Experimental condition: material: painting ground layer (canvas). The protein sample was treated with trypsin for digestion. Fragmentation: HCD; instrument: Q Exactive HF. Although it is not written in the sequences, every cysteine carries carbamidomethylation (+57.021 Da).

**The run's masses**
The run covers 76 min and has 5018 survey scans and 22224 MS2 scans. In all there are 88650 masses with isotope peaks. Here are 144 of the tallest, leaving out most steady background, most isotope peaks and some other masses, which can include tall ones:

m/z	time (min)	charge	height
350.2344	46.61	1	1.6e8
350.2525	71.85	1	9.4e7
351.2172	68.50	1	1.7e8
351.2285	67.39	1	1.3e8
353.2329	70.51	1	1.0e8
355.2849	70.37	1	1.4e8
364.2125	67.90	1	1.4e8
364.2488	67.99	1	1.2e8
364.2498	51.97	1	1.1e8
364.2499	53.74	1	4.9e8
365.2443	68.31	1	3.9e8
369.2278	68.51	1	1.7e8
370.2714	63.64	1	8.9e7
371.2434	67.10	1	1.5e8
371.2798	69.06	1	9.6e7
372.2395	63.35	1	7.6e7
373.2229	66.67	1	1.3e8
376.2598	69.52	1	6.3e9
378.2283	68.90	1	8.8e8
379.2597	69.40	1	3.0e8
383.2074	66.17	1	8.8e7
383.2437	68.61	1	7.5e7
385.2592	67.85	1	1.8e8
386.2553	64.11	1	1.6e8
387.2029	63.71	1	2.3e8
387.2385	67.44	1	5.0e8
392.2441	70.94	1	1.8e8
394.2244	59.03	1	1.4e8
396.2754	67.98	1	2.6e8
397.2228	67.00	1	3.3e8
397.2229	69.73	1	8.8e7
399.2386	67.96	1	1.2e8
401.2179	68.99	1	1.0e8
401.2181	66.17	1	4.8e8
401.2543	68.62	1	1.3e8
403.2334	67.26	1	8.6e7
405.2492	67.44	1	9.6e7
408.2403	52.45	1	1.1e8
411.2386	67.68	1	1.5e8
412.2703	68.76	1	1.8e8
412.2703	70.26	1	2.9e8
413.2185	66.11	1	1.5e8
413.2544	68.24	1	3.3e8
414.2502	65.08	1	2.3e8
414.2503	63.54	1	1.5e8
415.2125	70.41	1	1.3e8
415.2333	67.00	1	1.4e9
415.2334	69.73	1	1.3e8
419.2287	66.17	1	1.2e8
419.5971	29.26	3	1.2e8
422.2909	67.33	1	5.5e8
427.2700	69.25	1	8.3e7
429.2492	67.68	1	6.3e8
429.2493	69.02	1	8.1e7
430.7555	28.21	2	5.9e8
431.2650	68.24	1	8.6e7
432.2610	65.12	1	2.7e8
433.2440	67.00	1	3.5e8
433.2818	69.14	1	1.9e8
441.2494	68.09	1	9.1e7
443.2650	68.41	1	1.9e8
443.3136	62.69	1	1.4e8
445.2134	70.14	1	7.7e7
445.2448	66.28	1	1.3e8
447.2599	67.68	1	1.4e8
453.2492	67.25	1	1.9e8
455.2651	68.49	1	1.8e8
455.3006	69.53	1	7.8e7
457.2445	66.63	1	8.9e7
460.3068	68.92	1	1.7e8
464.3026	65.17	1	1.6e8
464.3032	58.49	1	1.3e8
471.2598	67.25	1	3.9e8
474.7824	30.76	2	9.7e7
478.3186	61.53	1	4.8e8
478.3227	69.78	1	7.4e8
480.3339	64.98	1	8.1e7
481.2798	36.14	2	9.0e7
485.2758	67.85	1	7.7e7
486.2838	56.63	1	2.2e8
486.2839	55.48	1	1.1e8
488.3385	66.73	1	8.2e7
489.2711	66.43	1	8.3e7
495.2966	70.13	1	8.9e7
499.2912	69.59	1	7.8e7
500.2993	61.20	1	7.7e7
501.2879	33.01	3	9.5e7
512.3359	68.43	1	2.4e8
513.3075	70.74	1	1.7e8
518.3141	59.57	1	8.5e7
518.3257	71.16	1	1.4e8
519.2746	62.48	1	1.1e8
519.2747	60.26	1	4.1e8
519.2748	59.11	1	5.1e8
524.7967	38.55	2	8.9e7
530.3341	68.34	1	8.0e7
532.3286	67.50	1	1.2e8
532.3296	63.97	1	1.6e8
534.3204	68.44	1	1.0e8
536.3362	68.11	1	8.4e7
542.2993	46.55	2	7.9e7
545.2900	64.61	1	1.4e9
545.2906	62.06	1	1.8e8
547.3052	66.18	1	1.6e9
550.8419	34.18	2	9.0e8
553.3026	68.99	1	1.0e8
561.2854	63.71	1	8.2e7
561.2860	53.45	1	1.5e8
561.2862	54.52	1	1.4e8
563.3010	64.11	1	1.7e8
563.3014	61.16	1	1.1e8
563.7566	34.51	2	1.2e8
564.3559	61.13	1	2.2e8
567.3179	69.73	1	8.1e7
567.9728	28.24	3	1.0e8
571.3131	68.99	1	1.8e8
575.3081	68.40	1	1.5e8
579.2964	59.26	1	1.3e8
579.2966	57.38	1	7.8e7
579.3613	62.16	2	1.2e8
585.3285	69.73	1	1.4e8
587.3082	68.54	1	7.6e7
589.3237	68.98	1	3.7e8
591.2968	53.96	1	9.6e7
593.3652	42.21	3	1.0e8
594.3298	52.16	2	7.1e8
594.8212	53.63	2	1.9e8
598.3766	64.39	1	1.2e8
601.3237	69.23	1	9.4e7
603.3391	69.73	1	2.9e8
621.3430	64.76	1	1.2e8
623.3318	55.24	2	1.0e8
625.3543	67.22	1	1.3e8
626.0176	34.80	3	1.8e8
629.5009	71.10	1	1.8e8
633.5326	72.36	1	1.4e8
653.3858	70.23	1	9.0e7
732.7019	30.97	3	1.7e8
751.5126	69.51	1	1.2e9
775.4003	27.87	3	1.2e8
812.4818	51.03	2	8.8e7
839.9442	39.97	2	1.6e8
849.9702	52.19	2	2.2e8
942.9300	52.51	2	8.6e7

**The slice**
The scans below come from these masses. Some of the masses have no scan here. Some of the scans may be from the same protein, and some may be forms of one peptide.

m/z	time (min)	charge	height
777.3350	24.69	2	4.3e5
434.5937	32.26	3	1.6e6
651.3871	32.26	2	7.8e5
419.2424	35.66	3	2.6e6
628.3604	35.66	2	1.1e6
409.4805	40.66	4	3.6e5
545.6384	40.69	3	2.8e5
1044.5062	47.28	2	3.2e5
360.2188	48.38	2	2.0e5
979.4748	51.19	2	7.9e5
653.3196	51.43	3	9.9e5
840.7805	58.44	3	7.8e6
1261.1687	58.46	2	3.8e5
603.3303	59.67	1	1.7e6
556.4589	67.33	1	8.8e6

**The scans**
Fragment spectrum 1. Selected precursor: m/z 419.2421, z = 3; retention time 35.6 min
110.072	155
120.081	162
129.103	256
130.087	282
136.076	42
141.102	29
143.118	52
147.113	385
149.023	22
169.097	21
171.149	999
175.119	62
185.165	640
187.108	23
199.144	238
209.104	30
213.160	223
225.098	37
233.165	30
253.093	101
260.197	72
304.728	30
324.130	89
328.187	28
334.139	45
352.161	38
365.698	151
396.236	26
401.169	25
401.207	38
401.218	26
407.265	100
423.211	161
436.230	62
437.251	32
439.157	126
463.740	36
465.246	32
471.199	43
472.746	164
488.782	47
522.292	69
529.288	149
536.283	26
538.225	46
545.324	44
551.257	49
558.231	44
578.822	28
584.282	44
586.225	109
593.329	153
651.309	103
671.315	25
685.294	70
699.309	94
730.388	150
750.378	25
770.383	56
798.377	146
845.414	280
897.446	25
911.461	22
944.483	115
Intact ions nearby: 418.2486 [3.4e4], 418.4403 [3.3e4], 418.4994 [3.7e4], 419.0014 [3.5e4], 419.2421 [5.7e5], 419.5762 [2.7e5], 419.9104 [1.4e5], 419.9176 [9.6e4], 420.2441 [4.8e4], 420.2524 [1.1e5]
Fragment ions: y1 +K (147.113) | y2 +L (260.197) | y3 +F (407.265) | y4 +D (522.292) | y5 +A (593.329) | y6 +H (730.388) | y6 2+ (365.698) | y7 +D (845.414) | y7 2+ (423.211) | y8 +V (944.483) | y8 2+ (472.746) | y9 2+ +L (529.288) | y10 2+ +V (578.822) | b2 +VV (199.144) | y1-H2O (129.103) | y1-NH3 (130.087) | y8-H2O 2+ (463.740) | a2 (171.149) | internal VL-CO (185.165) | internal HA (209.104) | internal VL (213.160) | internal DH-CO (225.098) | internal DH (253.093) | internal DHA (324.130) | internal LVD (328.187) | internal ADF (334.139) | internal VDH (352.161) | internal DHAD (439.157) | internal LVDH (465.246) | internal HADF (471.199) | Imm-H (110.072) | Imm-F (120.081)
Peptide: VVLVDHADFLK (confidence 99%)

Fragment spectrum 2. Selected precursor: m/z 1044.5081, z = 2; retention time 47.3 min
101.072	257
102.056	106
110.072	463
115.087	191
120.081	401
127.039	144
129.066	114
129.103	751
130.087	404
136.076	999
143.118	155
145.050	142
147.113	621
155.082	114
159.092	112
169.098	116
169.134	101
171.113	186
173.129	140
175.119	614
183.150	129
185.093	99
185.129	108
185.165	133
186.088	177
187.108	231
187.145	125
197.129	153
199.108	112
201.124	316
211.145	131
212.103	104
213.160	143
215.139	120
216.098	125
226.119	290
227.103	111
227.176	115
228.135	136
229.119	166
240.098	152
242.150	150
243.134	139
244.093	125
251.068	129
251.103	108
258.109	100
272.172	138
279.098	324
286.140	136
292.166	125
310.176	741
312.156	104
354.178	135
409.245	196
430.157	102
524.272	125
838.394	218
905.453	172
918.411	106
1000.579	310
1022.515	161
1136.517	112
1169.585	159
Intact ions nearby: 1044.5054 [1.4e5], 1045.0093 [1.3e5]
Fragment ions: y1 +K (147.113) | y2 +Y (310.176) | y3 +V (409.245) | y4 +D (524.272) | y7 +ANE (838.394) | y9 +AI (1022.515) | y10 +F (1169.585) | b2 +YD (279.098) | b9 (918.411) | b11 +FA (1136.517) | y1-H2O (129.103) | y1-NH3 (130.087) | y2-H2O (292.166) | a2 (251.103) | internal GAG (186.088) | internal IGA (242.150) | internal DIG (286.140) | internal ANED (430.157) | Imm-E (102.056) | Imm-H (110.072) | Imm-F (120.081) | Imm-Y (136.076)
Peptide: YDIGAGFGHFAIANEDVYK at M+1 (confidence 99%)

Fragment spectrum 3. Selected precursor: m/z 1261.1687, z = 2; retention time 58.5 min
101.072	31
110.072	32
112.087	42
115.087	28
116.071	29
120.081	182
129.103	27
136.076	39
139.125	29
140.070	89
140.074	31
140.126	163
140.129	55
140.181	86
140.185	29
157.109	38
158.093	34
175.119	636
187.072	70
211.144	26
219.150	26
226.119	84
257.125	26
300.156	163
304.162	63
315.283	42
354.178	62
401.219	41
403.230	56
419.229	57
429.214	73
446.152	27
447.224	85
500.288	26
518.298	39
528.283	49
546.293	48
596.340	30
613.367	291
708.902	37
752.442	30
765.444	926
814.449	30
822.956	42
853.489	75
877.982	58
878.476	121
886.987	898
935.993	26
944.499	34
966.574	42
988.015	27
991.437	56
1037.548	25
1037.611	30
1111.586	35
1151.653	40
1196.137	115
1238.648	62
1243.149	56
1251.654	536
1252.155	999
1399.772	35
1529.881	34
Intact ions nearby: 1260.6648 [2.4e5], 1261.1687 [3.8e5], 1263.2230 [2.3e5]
Fragment ions: y1 +R (175.119) | y2 +E (304.162) | y3 +V (403.230) | y5 +PI (613.367) | y12 2+ (708.902) | y13 +L (1529.881) | y13 2+ (765.444) | y14 2+ +D (822.956) | y15 2+ +Q (886.987) | y16 2+ +D (944.499) | y17 2+ +S (988.015) | y18 2+ +V (1037.548) | y21 2+ +GLF (1196.137) | b2 +EG (187.072) | b3 +L (300.156) | b4 +F (447.224) | b5 +V (546.293) | b9 (991.437) | y1-H2O (157.109) | y1-NH3 (158.093) | y5-NH3 (596.340) | y6-NH3 (752.442) | y7-NH3 (853.489) | y8-NH3 (966.574) | y9-NH3 (1037.611) | y10-NH3 (1151.653) | y12-NH3 (1399.772) | y14-NH3 2+ (814.449) | y15-H2O 2+ (877.982) | y15-NH3 2+ (878.476) | y16-NH3 2+ (935.993) | b4-H2O (429.214) | b5-H2O (528.283) | a4 (419.229) | a5 (518.298) | precursor-H2O 2+ (1251.654) | precursor-NH3 2+ (1252.155) | internal PI (211.144) | internal SDQD (446.152) | Imm-Q (101.072) | Imm-R-NH3 (112.087) | Imm-F (120.081)
Peptide: EGLFVSDQDLFTNAITRPIVER at M+1 (confidence 99%)

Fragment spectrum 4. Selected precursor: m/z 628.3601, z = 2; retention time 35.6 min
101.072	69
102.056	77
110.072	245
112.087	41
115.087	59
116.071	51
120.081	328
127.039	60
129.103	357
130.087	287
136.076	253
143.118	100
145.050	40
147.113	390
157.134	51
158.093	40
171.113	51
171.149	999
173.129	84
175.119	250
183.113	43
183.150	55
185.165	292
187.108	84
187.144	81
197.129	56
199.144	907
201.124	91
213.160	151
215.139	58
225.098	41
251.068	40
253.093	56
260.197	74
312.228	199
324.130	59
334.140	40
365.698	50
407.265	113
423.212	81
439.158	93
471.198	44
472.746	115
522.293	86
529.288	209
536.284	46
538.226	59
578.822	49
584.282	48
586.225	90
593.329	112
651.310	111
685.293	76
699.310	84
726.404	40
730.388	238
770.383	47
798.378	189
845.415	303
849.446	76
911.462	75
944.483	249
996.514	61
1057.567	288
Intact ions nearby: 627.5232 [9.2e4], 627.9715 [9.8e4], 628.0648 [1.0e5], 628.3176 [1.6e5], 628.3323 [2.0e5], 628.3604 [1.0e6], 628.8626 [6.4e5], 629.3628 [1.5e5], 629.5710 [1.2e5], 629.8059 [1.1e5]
Same neutral mass as scan 1, in a different charge state and at about the same time. Shared peaks include that scan's y6, y6 2+, y7, y7 2+, y8, y8 2+, y9 2+ and y10 2+.
Fragment ions: y1 +K (147.113) | y2 +L (260.197) | y3 +F (407.265) | y4 +D (522.293) | y5 +A (593.329) | y6 +H (730.388) | y6 2+ (365.698) | y7 +D (845.415) | y7 2+ (423.212) | y8 +V (944.483) | y8 2+ (472.746) | y9 +L (1057.567) | y9 2+ (529.288) | y10 2+ +V (578.822) | b2 +VV (199.144) | b3 +L (312.228) | b8 (849.446) | b9 +F (996.514) | y1-H2O (129.103) | y1-NH3 (130.087) | a2 (171.149) | internal VL-CO (185.165) | internal VL (213.160) | internal DH-CO (225.098) | internal DH (253.093) | internal DHA (324.130) | internal ADF (334.140) | internal DHAD (439.158) | internal HADF (471.198) | Imm-H (110.072) | Imm-F (120.081)
Peptide: VVLVDHADFLK (confidence 99%)

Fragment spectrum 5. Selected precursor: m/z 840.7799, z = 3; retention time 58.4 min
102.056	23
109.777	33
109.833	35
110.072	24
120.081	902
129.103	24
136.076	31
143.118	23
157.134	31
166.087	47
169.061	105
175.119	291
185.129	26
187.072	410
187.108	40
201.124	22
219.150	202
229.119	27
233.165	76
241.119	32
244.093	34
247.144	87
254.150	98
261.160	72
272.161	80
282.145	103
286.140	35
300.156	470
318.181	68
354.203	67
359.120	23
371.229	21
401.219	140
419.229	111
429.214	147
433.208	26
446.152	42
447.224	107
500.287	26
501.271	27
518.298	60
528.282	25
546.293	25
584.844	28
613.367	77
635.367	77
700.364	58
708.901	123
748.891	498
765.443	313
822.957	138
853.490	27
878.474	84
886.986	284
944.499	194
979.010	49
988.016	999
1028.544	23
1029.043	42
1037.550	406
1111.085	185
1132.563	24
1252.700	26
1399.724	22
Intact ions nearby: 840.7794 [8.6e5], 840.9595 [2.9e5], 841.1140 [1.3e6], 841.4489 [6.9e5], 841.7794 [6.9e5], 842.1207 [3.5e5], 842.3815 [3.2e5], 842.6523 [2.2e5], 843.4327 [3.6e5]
Fragment ions: y1 +R (175.119) | y5 (613.367) | y10 2+ (584.844) | y11 2+ +T (635.367) | y12 2+ +F (708.901) | y13 2+ +L (765.443) | y14 2+ +D (822.957) | y15 2+ +Q (886.986) | y16 2+ +D (944.499) | y17 2+ +S (988.016) | y18 2+ +V (1037.550) | y19 2+ +F (1111.085) | b2 +EG (187.072) | b3 +L (300.156) | b4 +F (447.224) | b5 +V (546.293) | y7-NH3 (853.490) | y11-NH3 (1252.700) | y15-NH3 2+ (878.474) | y17-H2O 2+ (979.010) | y18-H2O 2+ (1028.544) | y18-NH3 2+ (1029.043) | b2-H2O (169.061) | b3-H2O (282.145) | b4-H2O (429.214) | b5-H2O (528.282) | a1 (102.056) | a3 (272.161) | a4 (419.229) | a5 (518.298) | internal AI-CO (157.134) | internal AI (185.129) | internal VS (187.108) | internal DL-CO (201.124) | internal FV-CO (219.150) | internal DL (229.119) | internal LF-CO (233.165) | internal DQ (244.093) | internal FV (247.144) | internal LF (261.160) | internal GLF (318.181) | internal DQD (359.120) | internal SDQD (446.152) | Imm-F (120.081)
Peptide: EGLFVSDQDLFTNAITRPIVER (confidence 99%)

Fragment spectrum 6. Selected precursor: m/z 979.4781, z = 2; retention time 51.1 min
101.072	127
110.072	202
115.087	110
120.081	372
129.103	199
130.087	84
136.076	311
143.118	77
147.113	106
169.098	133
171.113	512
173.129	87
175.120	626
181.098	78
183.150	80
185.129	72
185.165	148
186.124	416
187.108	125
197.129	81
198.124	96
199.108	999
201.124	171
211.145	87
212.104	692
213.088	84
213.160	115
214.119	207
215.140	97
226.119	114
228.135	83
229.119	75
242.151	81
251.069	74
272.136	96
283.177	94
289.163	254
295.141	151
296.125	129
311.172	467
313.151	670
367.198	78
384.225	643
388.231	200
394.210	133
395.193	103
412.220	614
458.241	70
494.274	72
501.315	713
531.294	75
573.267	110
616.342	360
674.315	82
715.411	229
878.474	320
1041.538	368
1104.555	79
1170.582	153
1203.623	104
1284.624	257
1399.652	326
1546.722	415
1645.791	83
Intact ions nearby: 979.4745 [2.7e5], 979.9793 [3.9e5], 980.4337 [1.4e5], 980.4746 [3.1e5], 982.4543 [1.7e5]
Fragment ions: y1 +R (175.120) | y2 +N (289.163) | y3 +V (388.231) | y4 +L (501.315) | y5 +D (616.342) | y6 +V (715.411) | y7 +Y (878.474) | y8 +Y (1041.538) | b2 +TP (199.108) | b3 +N (313.151) | b4 +V (412.220) | b6 +FD (674.315) | y2-NH3 (272.136) | b2-H2O (181.098) | b3-H2O (295.141) | b3-NH3 (296.125) | b4-H2O (394.210) | b4-NH3 (395.193) | a2 (171.113) | a4 (384.225) | internal LV-CO (185.165) | internal NV-CO (186.124) | internal DL-CO (201.124) | internal PN (212.104) | internal LV (213.160) | internal NV (214.119) | internal DL (229.119) | internal PNV (311.172) | internal PNVF (458.241) | internal PNVFD (573.267) | Imm-Q (101.072) | Imm-F (120.081) | Imm-Y (136.076)
Peptide: TPNVFDNQYYVDLVNR at M+1 (confidence 90%)

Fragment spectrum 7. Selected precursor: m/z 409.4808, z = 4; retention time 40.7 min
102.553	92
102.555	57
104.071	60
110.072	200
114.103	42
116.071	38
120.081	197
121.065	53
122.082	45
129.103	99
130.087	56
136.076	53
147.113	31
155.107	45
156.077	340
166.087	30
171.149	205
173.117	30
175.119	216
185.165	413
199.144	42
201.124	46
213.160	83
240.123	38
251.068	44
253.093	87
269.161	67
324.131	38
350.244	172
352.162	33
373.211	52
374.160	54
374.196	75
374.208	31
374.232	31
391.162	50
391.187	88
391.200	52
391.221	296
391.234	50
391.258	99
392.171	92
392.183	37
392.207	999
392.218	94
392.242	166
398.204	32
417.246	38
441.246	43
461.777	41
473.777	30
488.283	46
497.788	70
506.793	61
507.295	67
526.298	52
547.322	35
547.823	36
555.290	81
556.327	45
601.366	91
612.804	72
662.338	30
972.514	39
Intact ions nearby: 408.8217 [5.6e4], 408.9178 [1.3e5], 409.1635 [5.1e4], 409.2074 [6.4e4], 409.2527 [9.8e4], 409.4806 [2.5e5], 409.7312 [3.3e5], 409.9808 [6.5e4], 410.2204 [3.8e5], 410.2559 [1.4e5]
Against scan 4, this peptide measures about 379.19 Da heavier. The peaks in common include scan 4's b2. Shifted by that mass, divided by the ion's charge: scan 4's y1 to 526.298 (y4 here), y5 to 972.514 (y8 here), y6 2+ to 555.290 (y9 2+ here), y7 2+ to 612.804 (y10 2+ here), y8 2+ to 662.338 (y11 2+ here).
Fragment ions: y1 +H (156.077) | y2 +L (269.161) | y3 +E (398.204) | y4 +K (526.298) | y8 (972.514) | y9 2+ +H (555.290) | y10 2+ +D (612.804) | y11 2+ +V (662.338) | b2 +VV (199.144) | a2 (171.149) | internal DHA (324.131) | internal VDH (352.162) | Imm-H (110.072) | Imm-F (120.081)
Peptide: VVLVDHADFLKELH (confidence 99%)

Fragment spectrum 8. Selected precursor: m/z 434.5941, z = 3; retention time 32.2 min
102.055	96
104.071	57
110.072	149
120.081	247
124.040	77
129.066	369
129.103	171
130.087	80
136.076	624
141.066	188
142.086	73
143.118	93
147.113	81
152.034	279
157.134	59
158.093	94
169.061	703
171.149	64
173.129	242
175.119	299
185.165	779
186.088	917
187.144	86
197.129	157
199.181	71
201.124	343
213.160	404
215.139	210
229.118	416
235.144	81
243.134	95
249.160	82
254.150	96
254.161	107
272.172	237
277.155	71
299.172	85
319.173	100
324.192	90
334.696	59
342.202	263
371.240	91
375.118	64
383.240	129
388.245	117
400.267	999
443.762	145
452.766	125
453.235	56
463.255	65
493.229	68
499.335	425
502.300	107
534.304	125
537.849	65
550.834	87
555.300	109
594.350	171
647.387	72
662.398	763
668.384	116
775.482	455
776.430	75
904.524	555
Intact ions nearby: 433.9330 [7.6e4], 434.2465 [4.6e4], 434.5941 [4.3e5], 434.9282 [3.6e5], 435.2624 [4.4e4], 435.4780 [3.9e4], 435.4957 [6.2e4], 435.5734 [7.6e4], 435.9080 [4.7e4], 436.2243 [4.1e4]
Fragment ions: y1 +K (147.113) | y3 +PR (400.267) | y4 +V (499.335) | y5 +Y (662.398) | y6 +L (775.482) | y6 2+ (388.245) | y7 +E (904.524) | y7 2+ (452.766) | y8 2+ +V (502.300) | b2 +GQ (186.088) | b3 +L (299.172) | y1-H2O (129.103) | y1-NH3 (130.087) | y3-NH3 (383.240) | y7-H2O 2+ (443.762) | b2-NH3 (169.061) | a2 (158.093) | internal LV-CO (185.165) | internal VP (197.129) | internal VE-CO (201.124) | internal LV (213.160) | internal EL-CO (215.139) | internal VE (229.118) | internal EL (243.134) | internal LY-CO (249.160) | internal PR (254.161) | internal LY (277.155) | internal LVE-H2O (324.192) | internal LVE (342.202) | Imm-E (102.055) | Imm-Y (136.076)
Peptide: GQLVELYVPRK (confidence 99%)

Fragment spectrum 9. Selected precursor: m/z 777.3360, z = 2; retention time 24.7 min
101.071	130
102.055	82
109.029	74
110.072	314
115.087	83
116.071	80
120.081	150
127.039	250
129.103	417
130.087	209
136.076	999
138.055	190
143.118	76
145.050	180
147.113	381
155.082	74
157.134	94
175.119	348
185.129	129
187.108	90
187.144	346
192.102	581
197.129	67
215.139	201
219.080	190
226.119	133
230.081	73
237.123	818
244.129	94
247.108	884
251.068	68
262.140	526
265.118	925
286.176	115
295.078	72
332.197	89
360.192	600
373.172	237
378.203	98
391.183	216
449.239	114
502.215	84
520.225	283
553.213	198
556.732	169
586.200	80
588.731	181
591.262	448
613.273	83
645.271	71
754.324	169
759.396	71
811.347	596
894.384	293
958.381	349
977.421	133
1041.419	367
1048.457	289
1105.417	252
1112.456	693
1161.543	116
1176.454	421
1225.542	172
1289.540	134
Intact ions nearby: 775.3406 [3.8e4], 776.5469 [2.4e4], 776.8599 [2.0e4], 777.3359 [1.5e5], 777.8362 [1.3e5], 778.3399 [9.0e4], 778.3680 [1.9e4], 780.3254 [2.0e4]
Fragment ions: y1 +K (147.113) | y2 +D (262.140) | y3 +E (391.183) | y4 +E (520.225) | y5 +A (591.262) | y6 +Y (754.324) | y7 +G (811.347) | y8 +M(+15.99) (958.381) | y9 +M(+15.99) (1105.417) | y9 2+ (553.213) | y10 +A (1176.454) | y10 2+ (588.731) | y11 +I (1289.540) | y11 2+ (645.271) | b2 +YT (265.118) | b3 +I (378.203) | b4 +A (449.239) | y1-H2O (129.103) | y1-NH3 (130.087) | y2-H2O (244.129) | y3-H2O (373.172) | y4-H2O (502.215) | y8-CH4SO (894.384) | y9-CH4SO (1041.419) | y10-CH4SO (1112.456) | y10-CH4SO 2+ (556.732) | y11-CH4SO (1225.542) | y11-CH4SO 2+ (613.273) | b2-H2O (247.108) | b3-H2O (360.192) | a2 (237.123) | internal IA-CO (157.134) | internal IA (185.129) | internal TI-CO (187.144) | internal TI-H2O (197.129) | internal TI (215.139) | internal AM(+15.99) (219.080) | internal TIA (286.176) | internal M(+15.99)M(+15.99) (295.078) | Imm-E (102.055) | Imm-Y (136.076)
Peptide: YTIAM(+15.99)M(+15.99)GYAEEDK (confidence 99%)

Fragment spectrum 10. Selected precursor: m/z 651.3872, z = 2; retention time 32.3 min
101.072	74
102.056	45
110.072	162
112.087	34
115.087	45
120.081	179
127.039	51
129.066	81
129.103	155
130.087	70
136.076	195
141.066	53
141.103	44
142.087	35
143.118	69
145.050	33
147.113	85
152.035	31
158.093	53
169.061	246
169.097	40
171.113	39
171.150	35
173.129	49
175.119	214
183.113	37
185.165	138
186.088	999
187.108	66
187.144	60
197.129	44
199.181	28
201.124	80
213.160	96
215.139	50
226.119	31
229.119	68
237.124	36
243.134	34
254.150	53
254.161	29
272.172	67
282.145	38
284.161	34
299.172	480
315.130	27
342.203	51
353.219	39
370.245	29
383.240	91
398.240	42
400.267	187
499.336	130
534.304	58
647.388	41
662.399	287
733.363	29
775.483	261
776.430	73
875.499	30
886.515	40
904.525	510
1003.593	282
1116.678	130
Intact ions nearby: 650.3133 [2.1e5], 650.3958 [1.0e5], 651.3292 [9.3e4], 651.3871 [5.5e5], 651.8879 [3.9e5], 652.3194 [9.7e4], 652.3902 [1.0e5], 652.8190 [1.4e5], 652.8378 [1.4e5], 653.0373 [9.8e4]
Same neutral mass as scan 8, in a different charge state and at about the same time. Shared peaks include scan 8's b2, b3, y1, y3, y4, y5, y6 and y7.
Fragment ions: y1 +K (147.113) | y3 +PR (400.267) | y4 +V (499.336) | y5 +Y (662.399) | y6 +L (775.483) | y7 +E (904.525) | y8 +V (1003.593) | y9 +L (1116.678) | b2 +GQ (186.088) | b3 +L (299.172) | b4 +V (398.240) | y1-H2O (129.103) | y1-NH3 (130.087) | y3-NH3 (383.240) | y7-H2O (886.515) | b2-NH3 (169.061) | b3-NH3 (282.145) | a2 (158.093) | a4 (370.245) | internal LV-CO (185.165) | internal VP (197.129) | internal VE-CO (201.124) | internal LV (213.160) | internal EL-CO (215.139) | internal VE (229.119) | internal EL (243.134) | internal PR (254.161) | internal LVE (342.203) | Imm-Q (101.072) | Imm-E (102.056) | Imm-R-NH3 (112.087) | Imm-Y (136.076)
Peptide: GQLVELYVPRK (confidence 99%)

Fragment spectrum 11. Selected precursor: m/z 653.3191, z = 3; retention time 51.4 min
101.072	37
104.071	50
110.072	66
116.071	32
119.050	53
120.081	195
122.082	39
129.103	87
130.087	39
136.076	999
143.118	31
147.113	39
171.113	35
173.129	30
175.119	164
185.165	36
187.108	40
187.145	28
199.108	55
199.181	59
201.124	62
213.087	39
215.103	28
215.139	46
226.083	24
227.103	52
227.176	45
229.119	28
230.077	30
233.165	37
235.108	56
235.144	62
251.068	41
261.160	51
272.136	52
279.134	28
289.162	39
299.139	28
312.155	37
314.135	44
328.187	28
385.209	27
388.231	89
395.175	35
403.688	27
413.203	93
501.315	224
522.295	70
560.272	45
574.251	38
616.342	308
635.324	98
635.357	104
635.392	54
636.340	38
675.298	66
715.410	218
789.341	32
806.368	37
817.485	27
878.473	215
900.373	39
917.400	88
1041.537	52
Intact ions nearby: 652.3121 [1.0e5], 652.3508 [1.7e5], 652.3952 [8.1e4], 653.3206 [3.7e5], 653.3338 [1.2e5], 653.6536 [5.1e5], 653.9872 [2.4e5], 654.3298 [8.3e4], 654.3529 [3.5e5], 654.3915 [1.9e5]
Fragment ions: y1 +R (175.119) | y2 +N (289.162) | y3 +V (388.231) | y4 +L (501.315) | y5 +D (616.342) | y6 +V (715.410) | y7 +Y (878.473) | y8 +Y (1041.537) | b2 +TP (199.108) | b3 +D (314.135) | b4 +V (413.203) | b5 +F (560.272) | b6 +D (675.298) | b7 +N (789.341) | b8 +Q (917.400) | y2-NH3 (272.136) | b8-NH3 (900.373) | a2 (171.113) | a4 (385.209) | internal DV-CO (187.108) | internal DL-CO (201.124) | internal PD (213.087) | internal DV (215.103) | internal DL (229.119) | internal DN (230.077) | internal PDV (312.155) | internal VDL (328.187) | internal PDVFD (574.251) | Imm-Q (101.072) | Imm-F (120.081) | Imm-Y (136.076)
Peptide: TPDVFDNQYYVDLVNR (confidence 99%)

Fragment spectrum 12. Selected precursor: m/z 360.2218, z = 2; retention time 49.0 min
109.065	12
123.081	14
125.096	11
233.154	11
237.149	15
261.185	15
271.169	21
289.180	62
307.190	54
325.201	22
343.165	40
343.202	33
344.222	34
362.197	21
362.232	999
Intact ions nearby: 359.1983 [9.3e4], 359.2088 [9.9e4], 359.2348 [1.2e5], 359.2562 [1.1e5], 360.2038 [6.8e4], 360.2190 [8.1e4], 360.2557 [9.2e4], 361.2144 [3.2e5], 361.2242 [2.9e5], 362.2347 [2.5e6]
Fragment ions: none made
Peptide: unknown

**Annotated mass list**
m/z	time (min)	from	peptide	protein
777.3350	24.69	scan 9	YTIAM(+15.99)M(+15.99)GYAEEDK	lactoylglutathione lyase (A0A9R1MMJ6)
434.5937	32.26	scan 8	GQLVELYVPRK	RPS21A (or a close relative)
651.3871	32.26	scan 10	GQLVELYVPRK	RPS21A (or a close relative)
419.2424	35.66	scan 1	VVLVDHADFLK	lactoylglutathione lyase (A0A9R1MMJ6)
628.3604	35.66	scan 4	VVLVDHADFLK	lactoylglutathione lyase (A0A9R1MMJ6)
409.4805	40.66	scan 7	VVLVDHADFLKELH	lactoylglutathione lyase (A0A9R1MMJ6)
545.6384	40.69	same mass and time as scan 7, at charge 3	VVLVDHADFLKELH	lactoylglutathione lyase (A0A9R1MMJ6)
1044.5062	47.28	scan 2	YDIGAGFGHFAIANEDVYK at M+1	lactoylglutathione lyase (A0A9R1MMJ6)
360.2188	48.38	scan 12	unlabelled	-
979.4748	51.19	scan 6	TPNVFDNQYYVDLVNR at M+1	a variant or close relative of Peroxidase (A0A9R1EG33)
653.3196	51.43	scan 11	TPDVFDNQYYVDLVNR	Peroxidase (A0A9R1EG33)
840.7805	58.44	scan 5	EGLFVSDQDLFTNAITRPIVER	Peroxidase (A0A9R1EG33)
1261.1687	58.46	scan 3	EGLFVSDQDLFTNAITRPIVER at M+1	Peroxidase (A0A9R1EG33)
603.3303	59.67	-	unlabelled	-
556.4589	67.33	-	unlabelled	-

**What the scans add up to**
- Scans 1, 2, 4, 7 and 9: 4 peptides of lactoylglutathione lyase (CFC21_110008, A0A9R1MMJ6, Triticum aestivum). These scans cover residues 96-114, 200-212 and 286-299 of its 299 residues.
- Scans 3, 5, 6 and 11: 3 peptides of Peroxidase (CFC21_024119, A0A9R1EG33, Triticum aestivum) or of its close relatives.